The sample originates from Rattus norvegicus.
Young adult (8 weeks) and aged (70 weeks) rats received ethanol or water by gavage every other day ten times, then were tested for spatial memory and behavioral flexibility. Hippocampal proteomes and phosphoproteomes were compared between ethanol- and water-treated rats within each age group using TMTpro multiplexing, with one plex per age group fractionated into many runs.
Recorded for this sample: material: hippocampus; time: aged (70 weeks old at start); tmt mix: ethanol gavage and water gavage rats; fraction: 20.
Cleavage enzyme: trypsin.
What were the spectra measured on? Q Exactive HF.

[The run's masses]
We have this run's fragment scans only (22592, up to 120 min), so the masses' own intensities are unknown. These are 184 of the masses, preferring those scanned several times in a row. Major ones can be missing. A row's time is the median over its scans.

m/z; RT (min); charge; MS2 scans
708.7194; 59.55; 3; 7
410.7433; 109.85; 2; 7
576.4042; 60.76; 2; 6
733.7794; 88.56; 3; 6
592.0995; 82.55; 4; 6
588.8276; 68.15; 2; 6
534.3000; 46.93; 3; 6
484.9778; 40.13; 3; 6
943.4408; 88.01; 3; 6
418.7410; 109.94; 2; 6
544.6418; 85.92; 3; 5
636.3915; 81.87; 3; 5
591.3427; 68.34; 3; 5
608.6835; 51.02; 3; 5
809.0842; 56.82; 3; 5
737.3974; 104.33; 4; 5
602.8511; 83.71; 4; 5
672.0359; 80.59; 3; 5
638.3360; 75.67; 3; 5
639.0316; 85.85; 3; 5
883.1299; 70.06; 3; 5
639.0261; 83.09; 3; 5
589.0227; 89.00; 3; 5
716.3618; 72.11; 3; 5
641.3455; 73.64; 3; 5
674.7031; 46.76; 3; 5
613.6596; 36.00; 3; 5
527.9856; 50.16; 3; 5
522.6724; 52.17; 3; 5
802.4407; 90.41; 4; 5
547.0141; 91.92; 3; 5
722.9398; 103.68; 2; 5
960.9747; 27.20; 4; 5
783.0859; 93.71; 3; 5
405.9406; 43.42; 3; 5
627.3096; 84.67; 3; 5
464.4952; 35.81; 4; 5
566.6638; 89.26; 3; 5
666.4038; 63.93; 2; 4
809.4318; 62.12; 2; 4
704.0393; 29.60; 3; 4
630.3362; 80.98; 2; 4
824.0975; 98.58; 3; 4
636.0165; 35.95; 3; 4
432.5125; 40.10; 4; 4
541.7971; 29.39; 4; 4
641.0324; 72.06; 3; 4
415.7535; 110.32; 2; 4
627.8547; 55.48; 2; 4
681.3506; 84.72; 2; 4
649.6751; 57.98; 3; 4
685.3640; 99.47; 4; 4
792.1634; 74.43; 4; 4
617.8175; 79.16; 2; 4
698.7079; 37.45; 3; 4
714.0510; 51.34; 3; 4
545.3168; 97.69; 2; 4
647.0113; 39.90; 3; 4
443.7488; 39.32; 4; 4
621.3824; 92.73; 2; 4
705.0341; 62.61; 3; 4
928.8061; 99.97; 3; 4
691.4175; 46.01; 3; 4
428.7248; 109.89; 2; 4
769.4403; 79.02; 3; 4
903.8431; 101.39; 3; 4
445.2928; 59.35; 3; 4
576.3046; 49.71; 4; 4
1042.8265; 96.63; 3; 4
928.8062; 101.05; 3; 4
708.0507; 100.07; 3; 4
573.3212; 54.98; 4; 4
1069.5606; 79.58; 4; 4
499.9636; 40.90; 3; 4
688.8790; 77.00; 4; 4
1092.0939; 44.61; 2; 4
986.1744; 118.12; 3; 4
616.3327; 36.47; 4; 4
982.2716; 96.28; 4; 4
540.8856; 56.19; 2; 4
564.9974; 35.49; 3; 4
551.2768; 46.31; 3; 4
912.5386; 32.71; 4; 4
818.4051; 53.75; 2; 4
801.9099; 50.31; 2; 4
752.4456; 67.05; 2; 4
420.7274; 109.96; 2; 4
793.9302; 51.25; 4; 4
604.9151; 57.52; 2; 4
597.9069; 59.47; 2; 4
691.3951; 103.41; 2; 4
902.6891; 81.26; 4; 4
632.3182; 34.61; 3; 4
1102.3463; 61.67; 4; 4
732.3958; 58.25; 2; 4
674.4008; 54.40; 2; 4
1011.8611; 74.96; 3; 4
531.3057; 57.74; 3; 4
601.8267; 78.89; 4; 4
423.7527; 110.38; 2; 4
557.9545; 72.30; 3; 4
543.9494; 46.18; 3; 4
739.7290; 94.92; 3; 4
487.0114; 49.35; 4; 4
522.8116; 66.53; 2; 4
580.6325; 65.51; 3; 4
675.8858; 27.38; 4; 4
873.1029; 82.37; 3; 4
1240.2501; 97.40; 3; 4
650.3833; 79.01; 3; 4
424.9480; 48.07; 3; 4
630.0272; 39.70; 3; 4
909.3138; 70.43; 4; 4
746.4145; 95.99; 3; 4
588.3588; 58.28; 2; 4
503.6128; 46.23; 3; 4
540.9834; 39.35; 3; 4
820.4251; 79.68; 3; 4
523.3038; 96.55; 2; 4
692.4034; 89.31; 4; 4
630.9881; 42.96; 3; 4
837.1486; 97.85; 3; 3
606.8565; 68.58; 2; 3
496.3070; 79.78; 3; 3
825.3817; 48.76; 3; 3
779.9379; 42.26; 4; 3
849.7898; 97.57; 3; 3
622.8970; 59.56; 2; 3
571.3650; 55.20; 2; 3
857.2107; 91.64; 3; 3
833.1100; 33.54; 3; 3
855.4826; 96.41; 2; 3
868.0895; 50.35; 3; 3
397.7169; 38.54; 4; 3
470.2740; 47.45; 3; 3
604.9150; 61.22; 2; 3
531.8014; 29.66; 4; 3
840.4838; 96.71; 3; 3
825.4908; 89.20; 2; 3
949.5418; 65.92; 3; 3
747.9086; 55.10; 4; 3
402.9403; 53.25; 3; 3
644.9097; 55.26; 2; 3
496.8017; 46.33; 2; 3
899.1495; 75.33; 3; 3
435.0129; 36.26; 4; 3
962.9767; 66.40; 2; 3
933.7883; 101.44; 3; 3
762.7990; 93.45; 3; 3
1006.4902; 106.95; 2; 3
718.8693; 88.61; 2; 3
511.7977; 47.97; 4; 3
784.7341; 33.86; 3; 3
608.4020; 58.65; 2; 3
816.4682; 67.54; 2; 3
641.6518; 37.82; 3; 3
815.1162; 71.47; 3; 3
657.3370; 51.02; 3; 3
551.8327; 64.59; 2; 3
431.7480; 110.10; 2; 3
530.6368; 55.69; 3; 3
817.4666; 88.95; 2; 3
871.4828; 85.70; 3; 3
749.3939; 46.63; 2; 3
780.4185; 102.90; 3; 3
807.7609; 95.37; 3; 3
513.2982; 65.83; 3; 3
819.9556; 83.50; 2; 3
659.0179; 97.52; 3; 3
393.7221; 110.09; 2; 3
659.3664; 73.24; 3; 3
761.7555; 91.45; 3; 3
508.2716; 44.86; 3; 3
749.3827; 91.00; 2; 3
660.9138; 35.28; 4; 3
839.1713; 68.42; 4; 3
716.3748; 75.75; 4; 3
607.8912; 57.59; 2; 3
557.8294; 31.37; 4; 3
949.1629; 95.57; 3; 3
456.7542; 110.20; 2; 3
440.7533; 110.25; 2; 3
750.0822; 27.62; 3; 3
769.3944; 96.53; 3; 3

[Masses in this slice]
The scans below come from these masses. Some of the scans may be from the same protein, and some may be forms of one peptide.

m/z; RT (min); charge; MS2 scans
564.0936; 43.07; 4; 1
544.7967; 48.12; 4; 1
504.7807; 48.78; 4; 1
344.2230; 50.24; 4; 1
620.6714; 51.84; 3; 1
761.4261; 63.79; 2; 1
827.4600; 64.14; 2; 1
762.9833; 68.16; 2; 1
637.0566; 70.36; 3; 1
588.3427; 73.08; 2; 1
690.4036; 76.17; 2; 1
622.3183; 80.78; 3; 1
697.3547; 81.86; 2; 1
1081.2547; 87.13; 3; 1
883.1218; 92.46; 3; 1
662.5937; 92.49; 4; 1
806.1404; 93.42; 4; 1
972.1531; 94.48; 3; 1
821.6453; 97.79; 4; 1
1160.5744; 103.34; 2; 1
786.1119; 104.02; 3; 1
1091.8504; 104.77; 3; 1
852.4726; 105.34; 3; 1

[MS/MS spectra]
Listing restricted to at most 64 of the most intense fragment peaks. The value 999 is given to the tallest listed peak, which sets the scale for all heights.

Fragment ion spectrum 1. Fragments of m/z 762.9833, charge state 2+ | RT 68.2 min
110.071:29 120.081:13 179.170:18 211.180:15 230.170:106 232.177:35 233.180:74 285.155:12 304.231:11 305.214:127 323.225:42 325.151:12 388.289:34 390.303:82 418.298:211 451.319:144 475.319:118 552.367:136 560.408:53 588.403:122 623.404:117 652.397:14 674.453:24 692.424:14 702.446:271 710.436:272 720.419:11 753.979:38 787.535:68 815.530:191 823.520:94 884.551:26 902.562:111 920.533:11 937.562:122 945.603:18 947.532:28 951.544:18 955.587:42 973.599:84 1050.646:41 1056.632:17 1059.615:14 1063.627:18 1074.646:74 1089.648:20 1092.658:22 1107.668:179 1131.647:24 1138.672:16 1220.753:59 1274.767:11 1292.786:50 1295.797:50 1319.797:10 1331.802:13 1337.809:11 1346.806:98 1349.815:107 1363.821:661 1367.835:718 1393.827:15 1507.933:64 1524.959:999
Assignment: [TMTpro]-LGLNISATK[TMTpro] - 99%
Peak annotations: 285.16 internal-GLN; 305.21 tag ion; 390.30 a1; 418.30 b1; 451.32 y1; 475.32 b2; 552.37 y2; 560.41 a3; 588.40 b3; 623.40 y3; 674.45 a4; 692.42 y4-H2O; 702.45 b4; 710.44 y4; 753.98 precursor-H2O++; 787.54 a5; 815.53 b5; 823.52 y5; 884.55 b6-H2O; 902.56 b6; 920.53 y6-NH3; 937.56 y6; 945.60 a7; 955.59 b7-H2O; 973.60 b7; 1050.65 y7; 1056.63 b8-H2O; 1074.65 b8; 1089.65 y8-H2O; 1107.67 y8; 1524.96 precursor

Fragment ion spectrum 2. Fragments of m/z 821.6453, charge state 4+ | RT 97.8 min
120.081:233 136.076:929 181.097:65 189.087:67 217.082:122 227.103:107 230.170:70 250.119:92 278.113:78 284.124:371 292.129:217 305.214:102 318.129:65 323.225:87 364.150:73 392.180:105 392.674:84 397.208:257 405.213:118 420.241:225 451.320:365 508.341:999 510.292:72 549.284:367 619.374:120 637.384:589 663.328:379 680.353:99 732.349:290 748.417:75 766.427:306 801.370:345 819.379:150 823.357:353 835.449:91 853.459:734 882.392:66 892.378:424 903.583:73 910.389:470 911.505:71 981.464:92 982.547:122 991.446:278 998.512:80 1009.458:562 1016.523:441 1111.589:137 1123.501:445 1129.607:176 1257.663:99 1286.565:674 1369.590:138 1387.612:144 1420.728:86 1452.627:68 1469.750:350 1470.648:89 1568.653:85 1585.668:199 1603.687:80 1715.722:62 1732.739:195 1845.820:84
Assignment: [TMTpro]-N[Deamidated]ENC[Carbamidomethyl]SVNYTTDFIYQLYSEEGK[TMTpro] - 99%
Peak annotations: 120.08 immonium F; 136.08 immonium Y; 189.09 internal-TD-CO; 217.08 internal-TD; 250.12 internal-NY-CO; 278.11 internal-NY; 292.13 internal-YQ; 305.21 tag ion; 318.13 internal-TTD; 364.15 internal-TDF; 405.21 internal-IYQ; 420.24 b1; 451.32 y1; 508.34 y2; 549.28 b2; 619.37 y3-H2O; 637.38 y3; 663.33 b3; 748.42 y4-H2O; 766.43 y4; 823.36 b4; 835.45 y5-H2O; 853.46 y5; 882.39 a5; 892.38 b5-H2O; 910.39 b5; 981.46 a6; 991.45 b6-H2O; 998.51 y6-H2O; 1009.46 b6; 1016.52 y6; 1111.59 y7-H2O; 1123.50 b7; 1129.61 y7; 1257.66 y8; 1286.57 b8; 1369.59 b9-H2O; 1387.61 b9; 1420.73 y9; 1470.65 b10-H2O; 1585.67 b11-H2O; 1603.69 b11; 1732.74 b12-H2O; 1845.82 b13-H2O

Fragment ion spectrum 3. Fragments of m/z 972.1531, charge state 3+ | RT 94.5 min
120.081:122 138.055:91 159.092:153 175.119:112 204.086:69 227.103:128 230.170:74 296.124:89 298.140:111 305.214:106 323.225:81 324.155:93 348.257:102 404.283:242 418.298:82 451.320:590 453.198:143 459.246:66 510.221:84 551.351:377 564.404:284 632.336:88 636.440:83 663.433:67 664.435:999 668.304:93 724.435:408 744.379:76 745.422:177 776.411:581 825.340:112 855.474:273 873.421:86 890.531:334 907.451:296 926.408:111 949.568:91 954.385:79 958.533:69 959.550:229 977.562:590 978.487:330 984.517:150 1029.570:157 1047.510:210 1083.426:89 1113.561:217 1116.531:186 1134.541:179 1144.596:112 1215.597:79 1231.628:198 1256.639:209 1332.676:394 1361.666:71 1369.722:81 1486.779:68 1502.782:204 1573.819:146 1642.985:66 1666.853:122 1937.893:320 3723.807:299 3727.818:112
Assignment: [TMTpro]-VFLPESPPEEGWEEEMC[Carbamidomethyl]LK[TMTpro] - 99%
Peak annotations: 120.08 immonium F; 159.09 immonium W; 227.10 internal-PE; 305.21 tag ion; 324.16 internal-PPE; 404.28 b1; 451.32 y1; 453.20 internal-PPEE; 510.22 internal-PPEEG; 551.35 b2; 564.40 y2; 636.44 a3; 664.44 b3; 724.44 y3; 855.47 y4; 890.53 b5; 949.57 a6; 959.55 b6-H2O; 977.56 b6; 984.52 y5; 1113.56 y6; 1486.78 b11; 1937.89 y13

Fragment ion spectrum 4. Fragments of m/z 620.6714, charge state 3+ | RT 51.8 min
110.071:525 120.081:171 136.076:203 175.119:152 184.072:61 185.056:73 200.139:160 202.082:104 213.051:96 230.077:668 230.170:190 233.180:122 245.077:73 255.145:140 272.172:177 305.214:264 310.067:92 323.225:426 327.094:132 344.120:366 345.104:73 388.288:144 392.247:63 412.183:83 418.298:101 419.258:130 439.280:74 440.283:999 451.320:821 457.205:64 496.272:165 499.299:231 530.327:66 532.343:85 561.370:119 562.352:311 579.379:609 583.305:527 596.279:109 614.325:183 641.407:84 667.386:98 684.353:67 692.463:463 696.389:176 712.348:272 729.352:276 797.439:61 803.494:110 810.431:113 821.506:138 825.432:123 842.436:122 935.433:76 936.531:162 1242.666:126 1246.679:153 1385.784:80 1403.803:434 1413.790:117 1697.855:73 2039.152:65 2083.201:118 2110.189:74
Assignment: [TMTpro]-NDNIYDELQK[TMTpro] - 99%
Peak annotations: 136.08 immonium Y; 305.21 tag ion; 419.26 b1; 451.32 y1; 561.37 y2-H2O; 562.35 y2-NH3; 579.38 y2; 692.46 y3; 803.49 y4-H2O; 821.51 y4; 936.53 y5

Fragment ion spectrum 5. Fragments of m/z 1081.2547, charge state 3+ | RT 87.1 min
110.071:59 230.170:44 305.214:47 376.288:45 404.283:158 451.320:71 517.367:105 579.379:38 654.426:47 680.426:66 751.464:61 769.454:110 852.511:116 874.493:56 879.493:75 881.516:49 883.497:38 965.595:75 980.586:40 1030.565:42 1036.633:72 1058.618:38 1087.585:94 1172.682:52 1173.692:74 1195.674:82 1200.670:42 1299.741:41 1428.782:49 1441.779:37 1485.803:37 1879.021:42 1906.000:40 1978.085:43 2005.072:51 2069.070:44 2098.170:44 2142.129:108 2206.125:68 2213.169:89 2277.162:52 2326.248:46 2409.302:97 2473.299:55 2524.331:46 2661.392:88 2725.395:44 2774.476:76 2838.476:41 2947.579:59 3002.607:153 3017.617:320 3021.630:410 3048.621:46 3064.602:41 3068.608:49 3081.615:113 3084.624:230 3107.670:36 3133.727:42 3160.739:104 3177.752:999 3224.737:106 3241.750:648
Assignment: none found

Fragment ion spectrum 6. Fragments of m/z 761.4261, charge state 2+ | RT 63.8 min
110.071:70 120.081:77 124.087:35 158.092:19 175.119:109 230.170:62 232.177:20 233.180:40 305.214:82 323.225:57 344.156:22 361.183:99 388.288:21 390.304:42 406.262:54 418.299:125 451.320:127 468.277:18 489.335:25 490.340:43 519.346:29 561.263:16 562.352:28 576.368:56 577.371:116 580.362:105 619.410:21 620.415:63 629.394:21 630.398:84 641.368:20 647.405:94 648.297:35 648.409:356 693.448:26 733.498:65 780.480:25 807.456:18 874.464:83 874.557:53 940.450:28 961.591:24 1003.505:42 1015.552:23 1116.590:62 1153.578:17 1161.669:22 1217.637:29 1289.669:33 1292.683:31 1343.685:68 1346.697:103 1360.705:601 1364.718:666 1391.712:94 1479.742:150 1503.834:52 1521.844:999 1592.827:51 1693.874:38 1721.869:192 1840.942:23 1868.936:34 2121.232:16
Assignment: [TMTpro]-TLELISAEGER - 90%
Peak annotations: 158.09 y1-NH3; 175.12 y1; 305.21 tag ion; 344.16 y3-NH3; 361.18 y3; 406.26 b1; 519.35 b2; 561.26 y5; 648.30 y6; 874.46 y8; 874.56 b5; 961.59 b6; 1003.51 y9; 1116.59 y10; 1161.67 b8; 1521.84 precursor

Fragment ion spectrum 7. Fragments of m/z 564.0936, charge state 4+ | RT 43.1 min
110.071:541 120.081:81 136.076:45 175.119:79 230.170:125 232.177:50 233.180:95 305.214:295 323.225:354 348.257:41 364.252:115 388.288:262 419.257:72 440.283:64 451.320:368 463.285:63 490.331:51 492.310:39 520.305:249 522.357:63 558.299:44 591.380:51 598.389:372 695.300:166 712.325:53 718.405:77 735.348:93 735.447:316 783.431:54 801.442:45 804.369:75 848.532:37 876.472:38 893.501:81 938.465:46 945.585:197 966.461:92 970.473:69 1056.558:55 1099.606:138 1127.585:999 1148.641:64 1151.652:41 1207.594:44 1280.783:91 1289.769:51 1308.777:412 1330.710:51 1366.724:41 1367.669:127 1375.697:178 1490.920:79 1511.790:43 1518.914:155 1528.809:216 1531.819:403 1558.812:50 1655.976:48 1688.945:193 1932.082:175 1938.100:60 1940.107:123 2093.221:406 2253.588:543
Assignment: [TMTpro]-GTGPTTGK[TMTpro]PLHFK[TMTpro] - 99%
Peak annotations: 110.07 immonium H; 120.08 immonium F; 305.21 tag ion; 451.32 y1; 463.29 b2; 492.31 a3; 520.31 b3; 591.38 internal-TGK[TMTpro]; 598.39 y2; 718.41 b5; 735.45 y3; 801.44 b6-H2O; 848.53 y4; 876.47 b7; 945.59 y5; 1280.78 a8; 1308.78 b8; 1490.92 a10; 1518.91 b10; 1655.98 b11

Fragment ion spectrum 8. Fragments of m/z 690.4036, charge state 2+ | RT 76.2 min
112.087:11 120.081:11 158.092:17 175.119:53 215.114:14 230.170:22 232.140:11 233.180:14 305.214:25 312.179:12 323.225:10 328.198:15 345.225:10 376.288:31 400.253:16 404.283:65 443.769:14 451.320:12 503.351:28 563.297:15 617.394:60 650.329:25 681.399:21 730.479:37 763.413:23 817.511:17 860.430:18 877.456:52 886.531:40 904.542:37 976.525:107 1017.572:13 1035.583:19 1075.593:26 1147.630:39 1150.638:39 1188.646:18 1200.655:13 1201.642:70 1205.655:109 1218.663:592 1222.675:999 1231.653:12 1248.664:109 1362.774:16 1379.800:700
Assignment: [TMTpro]-VVNISSMLGR - 99%
Peak annotations: 112.09 immonium R-NH3; 158.09 y1-NH3; 175.12 y1; 215.11 y2-NH3; 232.14 y2; 305.21 tag ion; 328.20 y3-NH3; 345.23 y3; 376.29 a1; 404.28 b1; 503.35 b2; 563.30 y5; 617.39 b3; 650.33 y6; 681.40 precursor-H2O++; 730.48 b4; 763.41 y7; 817.51 b5; 860.43 y8-NH3; 877.46 y8; 886.53 b6-H2O; 904.54 b6; 976.53 y9; 1017.57 b7-H2O; 1035.58 b7; 1379.80 precursor

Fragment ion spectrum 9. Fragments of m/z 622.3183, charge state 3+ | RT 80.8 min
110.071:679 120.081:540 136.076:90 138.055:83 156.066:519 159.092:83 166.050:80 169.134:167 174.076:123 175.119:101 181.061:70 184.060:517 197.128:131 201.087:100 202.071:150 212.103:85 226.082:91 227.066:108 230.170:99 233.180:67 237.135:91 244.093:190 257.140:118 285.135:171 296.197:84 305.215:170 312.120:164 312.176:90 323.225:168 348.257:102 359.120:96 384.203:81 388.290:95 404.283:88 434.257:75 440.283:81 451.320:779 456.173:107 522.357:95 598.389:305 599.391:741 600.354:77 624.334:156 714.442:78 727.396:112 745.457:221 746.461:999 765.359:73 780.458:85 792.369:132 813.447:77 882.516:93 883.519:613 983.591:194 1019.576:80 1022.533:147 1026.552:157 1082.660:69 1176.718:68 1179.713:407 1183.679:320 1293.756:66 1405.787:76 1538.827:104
Assignment: no reliable match

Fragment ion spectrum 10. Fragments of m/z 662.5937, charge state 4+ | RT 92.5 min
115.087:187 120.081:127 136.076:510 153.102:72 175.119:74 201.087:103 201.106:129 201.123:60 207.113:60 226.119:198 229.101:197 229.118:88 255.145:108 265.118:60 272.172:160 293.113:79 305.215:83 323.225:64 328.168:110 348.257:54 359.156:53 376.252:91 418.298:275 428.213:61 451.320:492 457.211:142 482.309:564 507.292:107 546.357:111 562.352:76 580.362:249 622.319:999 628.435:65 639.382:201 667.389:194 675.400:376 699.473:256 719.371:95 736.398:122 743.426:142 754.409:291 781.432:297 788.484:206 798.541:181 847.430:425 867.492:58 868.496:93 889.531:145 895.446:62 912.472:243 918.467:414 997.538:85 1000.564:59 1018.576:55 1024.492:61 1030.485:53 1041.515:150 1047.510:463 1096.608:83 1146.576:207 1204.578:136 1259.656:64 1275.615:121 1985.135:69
Assignment: [TMTpro]-AMDPQAEVLLAYEMNGQPLPR - 99%
Peak annotations: 136.08 immonium Y; 175.12 y1; 201.09 internal-AE; 201.12 internal-EV-CO; 226.12 internal-PQ; 229.12 internal-EV; 255.15 y2-NH3; 265.12 internal-YE-CO; 272.17 y2; 293.11 internal-YE; 305.22 tag ion; 348.26 a1; 376.25 b1; 428.21 internal-QAEV; 482.31 y4; 507.29 b2; 622.32 b3; 667.39 y6; 719.37 b4; 781.43 y7; 847.43 b5; 895.45 y8-NH3; 912.47 y8; 918.47 b6; 1024.49 y9-NH3; 1030.49 b7-NH3; 1041.52 y9; 1047.51 b7; 1146.58 b8; 1204.58 y10; 1259.66 b9; 1275.62 y11

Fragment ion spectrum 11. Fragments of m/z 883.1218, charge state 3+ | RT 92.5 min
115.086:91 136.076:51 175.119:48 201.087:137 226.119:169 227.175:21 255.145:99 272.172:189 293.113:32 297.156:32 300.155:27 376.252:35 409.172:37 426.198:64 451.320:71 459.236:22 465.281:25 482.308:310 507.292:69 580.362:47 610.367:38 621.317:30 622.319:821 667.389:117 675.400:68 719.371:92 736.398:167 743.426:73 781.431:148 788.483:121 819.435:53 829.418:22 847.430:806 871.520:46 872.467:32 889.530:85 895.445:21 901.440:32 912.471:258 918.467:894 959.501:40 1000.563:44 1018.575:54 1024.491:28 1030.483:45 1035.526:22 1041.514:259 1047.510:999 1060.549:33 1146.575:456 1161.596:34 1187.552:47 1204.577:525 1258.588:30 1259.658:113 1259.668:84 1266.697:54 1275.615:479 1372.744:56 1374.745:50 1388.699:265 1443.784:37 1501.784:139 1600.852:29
The same neutral mass as scan 10, in a different charge state and at about the same time. Recurring here: that scan's y2, y4, y6, y7, y8, y9, y10 and y11.
Assignment: [TMTpro]-AMDPQAEVLLAYEMNGQPLPR - 99%
Peak annotations: 136.08 immonium Y; 175.12 y1; 201.09 internal-AE; 226.12 internal-PQ; 227.18 internal-LL; 255.15 y2-NH3; 272.17 y2; 293.11 internal-YE; 297.16 internal-PQA; 300.16 internal-AEV; 376.25 b1; 426.20 internal-PQAE; 465.28 y4-NH3; 482.31 y4; 507.29 b2; 610.37 y5; 622.32 b3; 667.39 y6; 719.37 b4; 781.43 y7; 819.44 a5; 829.42 b5-H2O; 847.43 b5; 895.45 y8-NH3; 901.44 b6-NH3; 912.47 y8; 918.47 b6; 1024.49 y9-NH3; 1030.48 b7-NH3; 1041.51 y9; 1047.51 b7; 1146.58 b8; 1187.55 y10-NH3; 1204.58 y10; 1258.59 y11-NH3; 1259.66 b9; 1275.62 y11; 1372.74 b10; 1388.70 y12; 1443.78 b11; 1501.78 y13; 1600.85 y14
Likely co-fragmented peptide: [TMTpro]-IQEITEQLDITTSEYEK[TMTpro], 3+, precursor 883.48. Ions: 451.32 y1; 580.36 y2; 675.40 b3; 743.43 y3; 788.48 b4; 872.47 y4; 889.53 b5; 959.50 y5; 1018.58 b6; 1060.55 y6; 1161.60 y7; 1374.75 b9

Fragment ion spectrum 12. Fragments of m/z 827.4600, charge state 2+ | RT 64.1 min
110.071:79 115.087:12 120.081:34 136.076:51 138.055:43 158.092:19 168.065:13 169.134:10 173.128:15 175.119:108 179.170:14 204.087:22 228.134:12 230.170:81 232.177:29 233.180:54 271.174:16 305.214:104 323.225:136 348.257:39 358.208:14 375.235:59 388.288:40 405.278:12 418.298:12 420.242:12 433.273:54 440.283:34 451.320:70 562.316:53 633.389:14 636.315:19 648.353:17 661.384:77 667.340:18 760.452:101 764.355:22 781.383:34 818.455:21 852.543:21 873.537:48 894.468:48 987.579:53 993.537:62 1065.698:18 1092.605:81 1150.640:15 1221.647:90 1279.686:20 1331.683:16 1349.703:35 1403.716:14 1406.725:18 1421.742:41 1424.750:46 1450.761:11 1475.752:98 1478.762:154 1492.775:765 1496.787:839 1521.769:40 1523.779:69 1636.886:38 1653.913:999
Assignment: [TMTpro]-QEVVLNYESLR - 99%
Peak annotations: 136.08 immonium Y; 158.09 y1-NH3; 175.12 y1; 271.17 y2-NH3; 305.21 tag ion; 358.21 y3-NH3; 375.24 y3; 405.28 a1; 433.27 b1; 562.32 b2; 633.39 a3; 661.38 b3; 667.34 y5; 760.45 b4; 764.36 y6-NH3; 781.38 y6; 818.46 precursor-H2O++; 873.54 b5; 894.47 y7; 987.58 b6; 993.54 y8; 1092.61 y9; 1150.64 b7; 1221.65 y10; 1279.69 b8; 1653.91 precursor

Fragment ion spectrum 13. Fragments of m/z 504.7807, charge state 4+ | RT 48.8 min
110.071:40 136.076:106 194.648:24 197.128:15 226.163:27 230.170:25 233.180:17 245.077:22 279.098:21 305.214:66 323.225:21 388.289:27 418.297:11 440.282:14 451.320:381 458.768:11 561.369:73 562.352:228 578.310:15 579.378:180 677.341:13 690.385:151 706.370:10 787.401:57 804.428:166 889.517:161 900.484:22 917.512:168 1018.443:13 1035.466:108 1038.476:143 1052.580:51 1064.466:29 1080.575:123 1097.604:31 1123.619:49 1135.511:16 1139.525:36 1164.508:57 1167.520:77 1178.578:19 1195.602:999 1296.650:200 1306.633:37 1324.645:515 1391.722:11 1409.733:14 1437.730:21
Assignment: [TMTpro]-RNDNIYDELQK[TMTpro] - 99%
Peak annotations: 136.08 immonium Y; 226.16 y1++; 245.08 internal-DE; 279.10 internal-YD; 305.21 tag ion; 451.32 y1; 561.37 y2-H2O; 562.35 y2-NH3; 579.38 y2; 690.39 b3; 787.40 b4-NH3; 804.43 b4; 889.52 a5; 900.48 b5-NH3; 917.51 b5; 1052.58 a6; 1080.58 b6; 1178.58 b7-NH3; 1195.60 b7; 1296.65 a8; 1306.63 b8-H2O; 1324.65 b8; 1409.73 a9; 1437.73 b9

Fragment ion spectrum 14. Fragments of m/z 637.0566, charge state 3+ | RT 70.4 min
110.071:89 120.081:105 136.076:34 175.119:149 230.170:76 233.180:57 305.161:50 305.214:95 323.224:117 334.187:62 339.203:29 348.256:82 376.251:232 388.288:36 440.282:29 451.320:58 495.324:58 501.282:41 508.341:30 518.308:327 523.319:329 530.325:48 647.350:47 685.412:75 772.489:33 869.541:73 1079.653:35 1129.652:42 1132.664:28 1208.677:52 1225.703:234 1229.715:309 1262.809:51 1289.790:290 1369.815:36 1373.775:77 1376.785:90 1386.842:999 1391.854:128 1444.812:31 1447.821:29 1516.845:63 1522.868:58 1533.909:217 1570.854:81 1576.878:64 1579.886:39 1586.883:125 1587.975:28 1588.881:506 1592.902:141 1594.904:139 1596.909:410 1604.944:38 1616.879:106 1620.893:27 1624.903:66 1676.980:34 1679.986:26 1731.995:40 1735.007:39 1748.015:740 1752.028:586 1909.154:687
Assignment: [TMTpro]-AFPPLK[TMTpro]EPVFR - 99%
Peak annotations: 120.08 immonium F; 175.12 y1; 305.16 y2-NH3; 305.21 tag ion; 348.26 a1; 376.25 b1; 495.32 a2; 501.28 y4-NH3; 518.31 y4; 523.32 b2; 647.35 y5; 685.41 y9-NH3++; 772.49 internal-PLK[TMTpro]E; 869.54 internal-PPLK[TMTpro]E; 1079.65 y6; 1262.81 b6; 1289.79 y8; 1369.82 y9-NH3; 1386.84 y9; 1391.85 b7; 1533.91 y10; 1587.98 b9; 1909.15 precursor

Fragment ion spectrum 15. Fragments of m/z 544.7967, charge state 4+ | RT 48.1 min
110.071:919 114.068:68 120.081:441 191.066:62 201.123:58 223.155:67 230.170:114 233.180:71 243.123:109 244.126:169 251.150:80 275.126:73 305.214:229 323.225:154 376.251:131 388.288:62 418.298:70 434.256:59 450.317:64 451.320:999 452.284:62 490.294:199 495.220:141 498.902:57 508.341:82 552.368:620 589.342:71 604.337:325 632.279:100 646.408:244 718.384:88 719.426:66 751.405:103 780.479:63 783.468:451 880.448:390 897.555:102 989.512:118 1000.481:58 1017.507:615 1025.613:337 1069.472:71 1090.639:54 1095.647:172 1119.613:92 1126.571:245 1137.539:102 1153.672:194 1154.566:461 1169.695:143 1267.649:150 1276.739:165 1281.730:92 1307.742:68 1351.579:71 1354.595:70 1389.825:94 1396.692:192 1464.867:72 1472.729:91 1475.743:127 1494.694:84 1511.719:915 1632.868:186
Assignment: [TMTpro]-ANNFEHHIEDLTK[TMTpro] - 99%
Peak annotations: 110.07 immonium H; 120.08 immonium F; 223.16 internal-HI-CO; 251.15 internal-HI; 275.13 internal-HH; 305.21 tag ion; 376.25 b1; 451.32 y1; 490.29 b2; 495.22 internal-HIED; 552.37 y2; 604.34 b3; 751.41 b4; 780.48 y4; 880.45 b5; 989.51 a6; 1000.48 b6-NH3; 1017.51 b6; 1126.57 a7; 1137.54 b7-NH3; 1154.57 b7; 1267.65 b8; 1396.69 b9; 1494.69 b10-NH3; 1511.72 b10

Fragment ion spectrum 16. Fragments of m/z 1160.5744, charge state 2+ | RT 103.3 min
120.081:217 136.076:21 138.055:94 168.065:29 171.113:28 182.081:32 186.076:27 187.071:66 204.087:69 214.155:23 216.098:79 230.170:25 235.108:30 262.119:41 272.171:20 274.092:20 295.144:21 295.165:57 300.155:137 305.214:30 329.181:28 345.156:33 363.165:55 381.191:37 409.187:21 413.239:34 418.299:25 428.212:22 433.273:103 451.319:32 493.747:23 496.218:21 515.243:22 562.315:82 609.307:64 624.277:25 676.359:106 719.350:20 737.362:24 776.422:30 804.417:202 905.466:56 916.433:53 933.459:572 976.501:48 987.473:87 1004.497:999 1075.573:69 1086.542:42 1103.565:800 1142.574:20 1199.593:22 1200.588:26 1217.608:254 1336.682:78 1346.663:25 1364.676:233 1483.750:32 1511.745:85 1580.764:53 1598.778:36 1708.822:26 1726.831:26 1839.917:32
Assignment: [TMTpro]-QENQEAVGGFFSQIGELY - 99%
Peak annotations: 120.08 immonium F; 136.08 immonium Y; 171.11 internal-AV; 182.08 y1; 187.07 internal-GE; 216.10 internal-SQ; 235.11 internal-FS; 262.12 internal-GGF; 295.14 internal-FF; 295.17 y2; 300.16 internal-EAV; 305.21 tag ion; 329.18 internal-SQI; 345.16 internal-FSQ-H2O; 363.17 internal-FSQ; 409.19 internal-GGFF; 413.24 internal-IGEL; 428.21 internal-QEAV; 433.27 b1; 562.32 b2; 676.36 b3; 776.42 a4; 804.42 b4; 905.47 a5; 916.43 b5-NH3; 933.46 b5; 976.50 a6; 987.47 b6-NH3; 1004.50 b6; 1075.57 a7; 1086.54 b7-NH3; 1103.57 b7; 1142.57 b8-H2O; 1199.59 b9-H2O; 1200.59 b9-NH3; 1217.61 b9; 1336.68 a10; 1346.66 b10-H2O; 1364.68 b10; 1483.75 a11; 1511.75 b11; 1580.76 b12-H2O; 1598.78 b12; 1708.82 b13-H2O; 1726.83 b13; 1839.92 b14

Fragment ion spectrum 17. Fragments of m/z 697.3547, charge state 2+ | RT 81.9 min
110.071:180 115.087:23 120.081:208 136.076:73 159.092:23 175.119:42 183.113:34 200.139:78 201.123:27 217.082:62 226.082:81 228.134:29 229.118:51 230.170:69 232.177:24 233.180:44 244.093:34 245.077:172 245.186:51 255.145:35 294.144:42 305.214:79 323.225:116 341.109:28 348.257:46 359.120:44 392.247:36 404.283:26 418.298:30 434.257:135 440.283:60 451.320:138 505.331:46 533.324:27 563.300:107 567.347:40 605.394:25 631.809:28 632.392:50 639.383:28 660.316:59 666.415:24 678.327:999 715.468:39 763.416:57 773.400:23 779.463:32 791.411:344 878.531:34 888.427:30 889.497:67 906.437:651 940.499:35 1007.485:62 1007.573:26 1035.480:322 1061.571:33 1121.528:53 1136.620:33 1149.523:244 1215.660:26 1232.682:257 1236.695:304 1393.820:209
Assignment: [TMTpro]-EEDIDENLL - 99%
Peak annotations: 200.14 internal-NL-CO; 201.12 internal-DI-CO; 217.08 internal-ED-CO; 226.08 internal-EN-H2O; 228.13 internal-NL; 229.12 internal-DI; 244.09 internal-EN; 245.08 internal-ED; 245.19 y2; 305.21 tag ion; 341.11 internal-DEN-H2O; 359.12 internal-DEN; 434.26 b1; 563.30 b2; 660.32 b3-H2O; 678.33 b3; 763.42 a4; 773.40 b4-H2O; 791.41 b4; 888.43 b5-H2O; 906.44 b5; 1007.49 a6; 1035.48 b6; 1121.53 a7; 1149.52 b7

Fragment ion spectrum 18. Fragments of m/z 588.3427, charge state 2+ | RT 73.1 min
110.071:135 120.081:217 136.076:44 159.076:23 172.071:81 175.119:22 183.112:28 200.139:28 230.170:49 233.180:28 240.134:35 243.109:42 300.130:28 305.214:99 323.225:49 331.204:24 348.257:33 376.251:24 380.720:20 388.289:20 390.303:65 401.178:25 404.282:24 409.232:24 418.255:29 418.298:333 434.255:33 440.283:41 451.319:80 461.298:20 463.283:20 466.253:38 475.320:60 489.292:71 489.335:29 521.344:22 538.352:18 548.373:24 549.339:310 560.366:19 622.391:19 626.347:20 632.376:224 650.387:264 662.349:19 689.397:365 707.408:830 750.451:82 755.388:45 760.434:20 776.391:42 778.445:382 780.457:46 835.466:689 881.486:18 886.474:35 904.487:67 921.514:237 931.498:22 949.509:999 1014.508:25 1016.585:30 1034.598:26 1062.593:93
Assignment: no confident match

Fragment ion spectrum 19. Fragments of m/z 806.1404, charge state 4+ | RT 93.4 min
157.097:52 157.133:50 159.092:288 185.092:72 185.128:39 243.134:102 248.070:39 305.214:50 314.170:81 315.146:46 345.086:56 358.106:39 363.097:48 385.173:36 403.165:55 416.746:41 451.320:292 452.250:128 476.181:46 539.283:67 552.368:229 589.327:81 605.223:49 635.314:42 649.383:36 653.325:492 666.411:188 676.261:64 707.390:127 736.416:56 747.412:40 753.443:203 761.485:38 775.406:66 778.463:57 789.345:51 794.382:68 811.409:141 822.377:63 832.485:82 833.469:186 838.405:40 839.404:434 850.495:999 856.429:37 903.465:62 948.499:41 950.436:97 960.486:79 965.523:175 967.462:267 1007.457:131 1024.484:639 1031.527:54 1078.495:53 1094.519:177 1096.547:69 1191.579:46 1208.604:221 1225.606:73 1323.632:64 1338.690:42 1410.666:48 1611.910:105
Assignment: [TMTpro]-M[Oxidation]SNWQGAIDSC[Carbamidomethyl]LEALEMDPSNTK[TMTpro] - 99%
Peak annotations: 157.10 internal-PS-CO; 157.13 internal-AI-CO; 159.09 immonium W; 185.09 internal-PS; 185.13 internal-AI; 243.13 internal-LE; 248.07 internal-SC[Carbamidomethyl]; 305.21 tag ion; 314.17 internal-LEA; 315.15 internal-WQ; 345.09 internal-DSC[Carbamidomethyl]-H2O; 363.10 internal-DSC[Carbamidomethyl]; 403.17 internal-C[Carbamidomethyl]LE; 416.75 y5-H2O++; 451.32 y1; 452.25 b1; 476.18 internal-IDSC[Carbamidomethyl]; 539.28 b2; 552.37 y2; 589.33 b3-CH4SO; 635.31 b3-H2O; 649.38 y3-NH3; 653.33 b3; 666.41 y3; 736.42 y4-NH3; 753.44 y4; 775.41 b4-CH4SO; 811.41 a4; 822.38 b4-NH3; 832.49 y5-H2O; 833.47 y5-NH3; 839.40 b4; 850.50 y5; 903.47 b5-CH4SO; 948.50 y6-NH3; 950.44 b5-NH3; 960.49 b6-CH4SO; 965.52 y6; 967.46 b5; 1024.48 b6; 1031.53 b7-CH4SO; 1078.50 b7-NH3; 1191.58 b8-NH3; 1208.60 b8; 1225.61 y8; 1323.63 b9; 1338.69 y9; 1410.67 b10

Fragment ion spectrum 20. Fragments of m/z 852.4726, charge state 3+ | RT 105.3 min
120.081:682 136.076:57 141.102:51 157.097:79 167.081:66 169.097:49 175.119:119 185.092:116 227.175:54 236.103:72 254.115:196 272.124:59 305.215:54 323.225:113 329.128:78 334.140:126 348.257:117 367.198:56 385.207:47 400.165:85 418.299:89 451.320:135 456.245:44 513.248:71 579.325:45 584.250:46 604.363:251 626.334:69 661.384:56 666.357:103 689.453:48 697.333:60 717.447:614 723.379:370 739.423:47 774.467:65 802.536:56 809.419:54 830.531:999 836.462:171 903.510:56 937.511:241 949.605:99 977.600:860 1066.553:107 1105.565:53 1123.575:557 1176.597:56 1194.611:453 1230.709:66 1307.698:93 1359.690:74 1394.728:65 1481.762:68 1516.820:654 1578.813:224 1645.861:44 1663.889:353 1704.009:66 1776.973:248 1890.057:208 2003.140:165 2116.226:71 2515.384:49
Assignment: [TMTpro]-LGELLFPSSLAGETLGSFSGLR - 99%
Peak annotations: 120.08 immonium F; 157.10 internal-PS-CO; 167.08 internal-PS-H2O; 175.12 y1; 185.09 internal-PS; 227.18 internal-LL; 254.12 internal-PSS-H2O; 272.12 internal-PSS; 305.22 tag ion; 385.21 internal-PSSL; 418.30 b1; 456.25 internal-PSSLA; 579.33 y5; 604.36 b3; 666.36 y6; 689.45 a4; 717.45 b4; 723.38 y7; 802.54 a5; 830.53 b5; 836.46 y8; 937.51 y9; 949.61 a6; 977.60 b6; 1066.55 y10; 1105.57 y11-H2O; 1123.58 y11; 1176.60 y12-H2O; 1194.61 y12; 1230.71 b9-H2O; 1307.70 y13; 1394.73 y14; 1481.76 y15; 1578.81 y16; 1890.06 b16

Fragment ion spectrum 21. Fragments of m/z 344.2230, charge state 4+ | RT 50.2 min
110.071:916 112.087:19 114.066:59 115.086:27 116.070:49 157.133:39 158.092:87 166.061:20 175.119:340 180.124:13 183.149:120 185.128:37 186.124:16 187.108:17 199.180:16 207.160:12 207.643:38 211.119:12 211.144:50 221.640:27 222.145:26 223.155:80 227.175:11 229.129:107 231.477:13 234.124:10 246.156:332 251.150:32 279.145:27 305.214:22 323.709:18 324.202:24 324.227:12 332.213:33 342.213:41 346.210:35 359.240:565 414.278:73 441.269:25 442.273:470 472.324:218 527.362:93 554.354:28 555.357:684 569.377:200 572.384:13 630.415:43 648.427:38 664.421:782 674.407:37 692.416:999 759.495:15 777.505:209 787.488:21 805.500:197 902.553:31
Assignment: [TMTpro]-HIHIPLLAR - 99%
Peak annotations: 110.07 immonium H; 112.09 immonium R-NH3; 157.13 internal-LA-CO; 158.09 y1-NH3; 175.12 y1; 180.12 y3++; 183.15 internal-IP-CO; 185.13 internal-LA; 199.18 internal-LL-CO; 211.14 internal-IP; 221.64 b1++; 223.16 internal-IH-CO; 227.18 internal-LL; 229.13 y2-NH3; 231.48 b3+++; 246.16 y2; 251.15 internal-IH; 305.21 tag ion; 324.23 internal-IPL; 342.21 y3-NH3; 359.24 y3; 414.28 a1; 442.27 b1; 472.32 y4; 527.36 a2; 555.36 b2; 569.38 y5; 664.42 a3; 674.41 b3-H2O; 692.42 b3; 777.51 a4; 787.49 b4-H2O; 805.50 b4; 902.55 b5

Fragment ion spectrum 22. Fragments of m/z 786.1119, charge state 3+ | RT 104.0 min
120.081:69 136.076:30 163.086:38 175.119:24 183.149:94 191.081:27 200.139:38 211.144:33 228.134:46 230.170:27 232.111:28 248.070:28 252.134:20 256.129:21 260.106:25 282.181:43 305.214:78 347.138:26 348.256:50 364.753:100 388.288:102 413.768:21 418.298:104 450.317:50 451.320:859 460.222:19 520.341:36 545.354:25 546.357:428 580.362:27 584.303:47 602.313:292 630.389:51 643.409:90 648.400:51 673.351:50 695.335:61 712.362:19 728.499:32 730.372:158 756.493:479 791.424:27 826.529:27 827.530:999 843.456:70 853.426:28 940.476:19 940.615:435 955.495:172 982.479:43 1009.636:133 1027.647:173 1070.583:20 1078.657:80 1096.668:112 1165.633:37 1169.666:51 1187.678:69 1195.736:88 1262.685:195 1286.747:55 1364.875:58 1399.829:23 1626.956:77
Assignment: [TMTpro]-LQPIALSC[Carbamidomethyl]VLNIGAC[Trioxidation]K[TMTpro] - 90%
Peak annotations: 183.15 internal-PI-CO; 200.14 internal-LN-CO; 211.14 internal-PI; 228.13 internal-LN; 232.11 internal-C[Carbamidomethyl]V-CO; 248.07 internal-SC[Carbamidomethyl]; 260.11 internal-C[Carbamidomethyl]V; 282.18 internal-PIA; 305.21 tag ion; 347.14 internal-SC[Carbamidomethyl]V; 418.30 b1; 451.32 y1; 460.22 internal-LSC[Carbamidomethyl]V; 546.36 b2; 584.30 y2-H2O; 602.31 y2; 643.41 b3; 673.35 y3; 712.36 y4-H2O; 728.50 a4; 730.37 y4; 756.49 b4; 827.53 b5; 843.46 y5; 940.48 y6-NH3; 940.62 b6; 1009.64 b7-H2O; 1027.65 b7; 1070.58 y7; 1187.68 b8; 1286.75 b9; 1399.83 b10; 1626.96 b12

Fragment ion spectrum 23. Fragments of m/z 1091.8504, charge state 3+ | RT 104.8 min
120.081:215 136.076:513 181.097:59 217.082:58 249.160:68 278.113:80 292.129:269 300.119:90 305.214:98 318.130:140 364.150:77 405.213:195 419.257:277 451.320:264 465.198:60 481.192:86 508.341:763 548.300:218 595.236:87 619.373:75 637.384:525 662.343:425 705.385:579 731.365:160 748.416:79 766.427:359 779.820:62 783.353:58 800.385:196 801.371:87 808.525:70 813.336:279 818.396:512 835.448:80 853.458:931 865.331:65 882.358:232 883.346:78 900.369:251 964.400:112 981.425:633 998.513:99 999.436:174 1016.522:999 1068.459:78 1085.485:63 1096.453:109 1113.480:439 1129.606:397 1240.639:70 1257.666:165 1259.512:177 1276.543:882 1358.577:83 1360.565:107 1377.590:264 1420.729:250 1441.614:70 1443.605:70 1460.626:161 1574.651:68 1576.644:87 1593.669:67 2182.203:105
Compared with scan 2, the neutral mass is about 10.02 Da lighter. Shared peaks include scan 2's y2, y3, y4, y5, y6, y7, y8 and y9. Shifted by that mass: scan 2's b4 to 813.34, b5 to 900.37, b6 to 999.44, b7 to 1113.48, b8 to 1276.54.
Assignment: [TMTpro]-NENC[Trioxidation]SVNYTTDFIYQLYSEEGK[TMTpro] - 90%
Peak annotations: 120.08 immonium F; 136.08 immonium Y; 217.08 internal-TD; 278.11 internal-NY; 292.13 internal-YQ; 300.12 internal-TTD-H2O; 305.21 tag ion; 318.13 internal-TTD; 364.15 internal-TDF; 405.21 internal-IYQ; 419.26 b1; 451.32 y1; 465.20 internal-TTDF; 481.19 internal-YTTD; 508.34 y2; 548.30 b2; 619.37 y3-H2O; 637.38 y3; 662.34 b3; 748.42 y4-H2O; 766.43 y4; 813.34 b4; 835.45 y5-H2O; 853.46 y5; 882.36 b5-H2O; 883.35 b5-NH3; 900.37 b5; 981.43 b6-H2O; 998.51 y6-H2O; 999.44 b6; 1016.52 y6; 1085.49 a7; 1096.45 b7-NH3; 1113.48 b7; 1129.61 y7; 1240.64 y8-NH3; 1257.67 y8; 1259.51 b8-NH3; 1276.54 b8; 1360.57 b9-NH3; 1377.59 b9; 1420.73 y9; 1460.63 b10-H2O; 1576.64 b11-NH3; 1593.67 b11

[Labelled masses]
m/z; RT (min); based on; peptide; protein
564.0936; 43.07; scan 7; [TMTpro]-GTGPTTGK[TMTpro]PLHFK[TMTpro]; Ppid
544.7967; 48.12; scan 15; [TMTpro]-ANNFEHHIEDLTK[TMTpro]; Gcc2
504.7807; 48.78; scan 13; [TMTpro]-RNDNIYDELQK[TMTpro]; Fhit
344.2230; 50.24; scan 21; [TMTpro]-HIHIPLLAR; Rdh14
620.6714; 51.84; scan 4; [TMTpro]-NDNIYDELQK[TMTpro]; Fhit
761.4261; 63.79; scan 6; [TMTpro]-TLELISAEGER; Nup214
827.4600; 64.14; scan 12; [TMTpro]-QEVVLNYESLR; Gcc2
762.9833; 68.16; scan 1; [TMTpro]-LGLNISATK[TMTpro]; Farsb
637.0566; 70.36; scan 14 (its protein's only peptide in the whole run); [TMTpro]-AFPPLK[TMTpro]EPVFR; Mrps23 (rests on one peptide)
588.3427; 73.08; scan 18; unlabelled; -
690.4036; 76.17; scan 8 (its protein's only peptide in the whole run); [TMTpro]-VVNISSMLGR; Bdh1 (rests on one peptide)
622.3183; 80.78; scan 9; unlabelled; -
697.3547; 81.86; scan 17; [TMTpro]-EEDIDENLL; Sparcl1
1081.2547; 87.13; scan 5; unlabelled; -
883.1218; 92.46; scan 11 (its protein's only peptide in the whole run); [TMTpro]-AMDPQAEVLLAYEMNGQPLPR; Suox (rests on one peptide)
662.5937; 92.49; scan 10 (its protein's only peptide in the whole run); [TMTpro]-AMDPQAEVLLAYEMNGQPLPR; Suox (rests on one peptide)
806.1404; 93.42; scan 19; [TMTpro]-M[Oxidation]SNWQGAIDSC[Carbamidomethyl]LEALEMDPSNTK[TMTpro]; Ppid
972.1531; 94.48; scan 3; [TMTpro]-VFLPESPPEEGWEEEMC[Carbamidomethyl]LK[TMTpro]; Pfkp
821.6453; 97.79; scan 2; [TMTpro]-N[Deamidated]ENC[Carbamidomethyl]SVNYTTDFIYQLYSEEGK[TMTpro]; Pfkp
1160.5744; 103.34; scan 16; [TMTpro]-QENQEAVGGFFSQIGELY; Nipsnap1
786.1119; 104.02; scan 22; [TMTpro]-LQPIALSC[Carbamidomethyl]VLNIGAC[Trioxidation]K[TMTpro]; Ppid
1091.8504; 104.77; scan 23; [TMTpro]-NENC[Trioxidation]SVNYTTDFIYQLYSEEGK[TMTpro]; Pfkp
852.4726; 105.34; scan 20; [TMTpro]-LGELLFPSSLAGETLGSFSGLR; Nup214

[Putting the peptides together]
- Scans 2, 3 and 23: 2 peptides of ATP-dependent 6-phosphofructokinase, platelet type (Pfkp, P47860). These scans cover residues 237-255 and 638-659 of its 788 residues.
- Scans 4 and 13: 2 peptides of Bis(5'-adenosyl)-triphosphatase (Fhit, Q9JIX3). These scans cover residues 109-119 of its 150 residues.
- Scans 6 and 20: 2 peptides of Nucleoporin 214 (Nup214, D4ACK1). These scans cover residues 416-426 and 1390-1411 of its 2143 residues.
- Scans 7, 19 and 22: 3 peptides of Peptidyl-prolyl cis-trans isomerase D (Ppid, Q6DGG0). These scans cover residues 57-69, 268-283 and 286-308 of its 370 residues.
- Scans 12 and 15: 2 peptides of GRIP and coiled-coil domain-containing protein 2 (Gcc2, D3ZZL9). These scans cover residues 469-479 and 1031-1043 of its 1679 residues.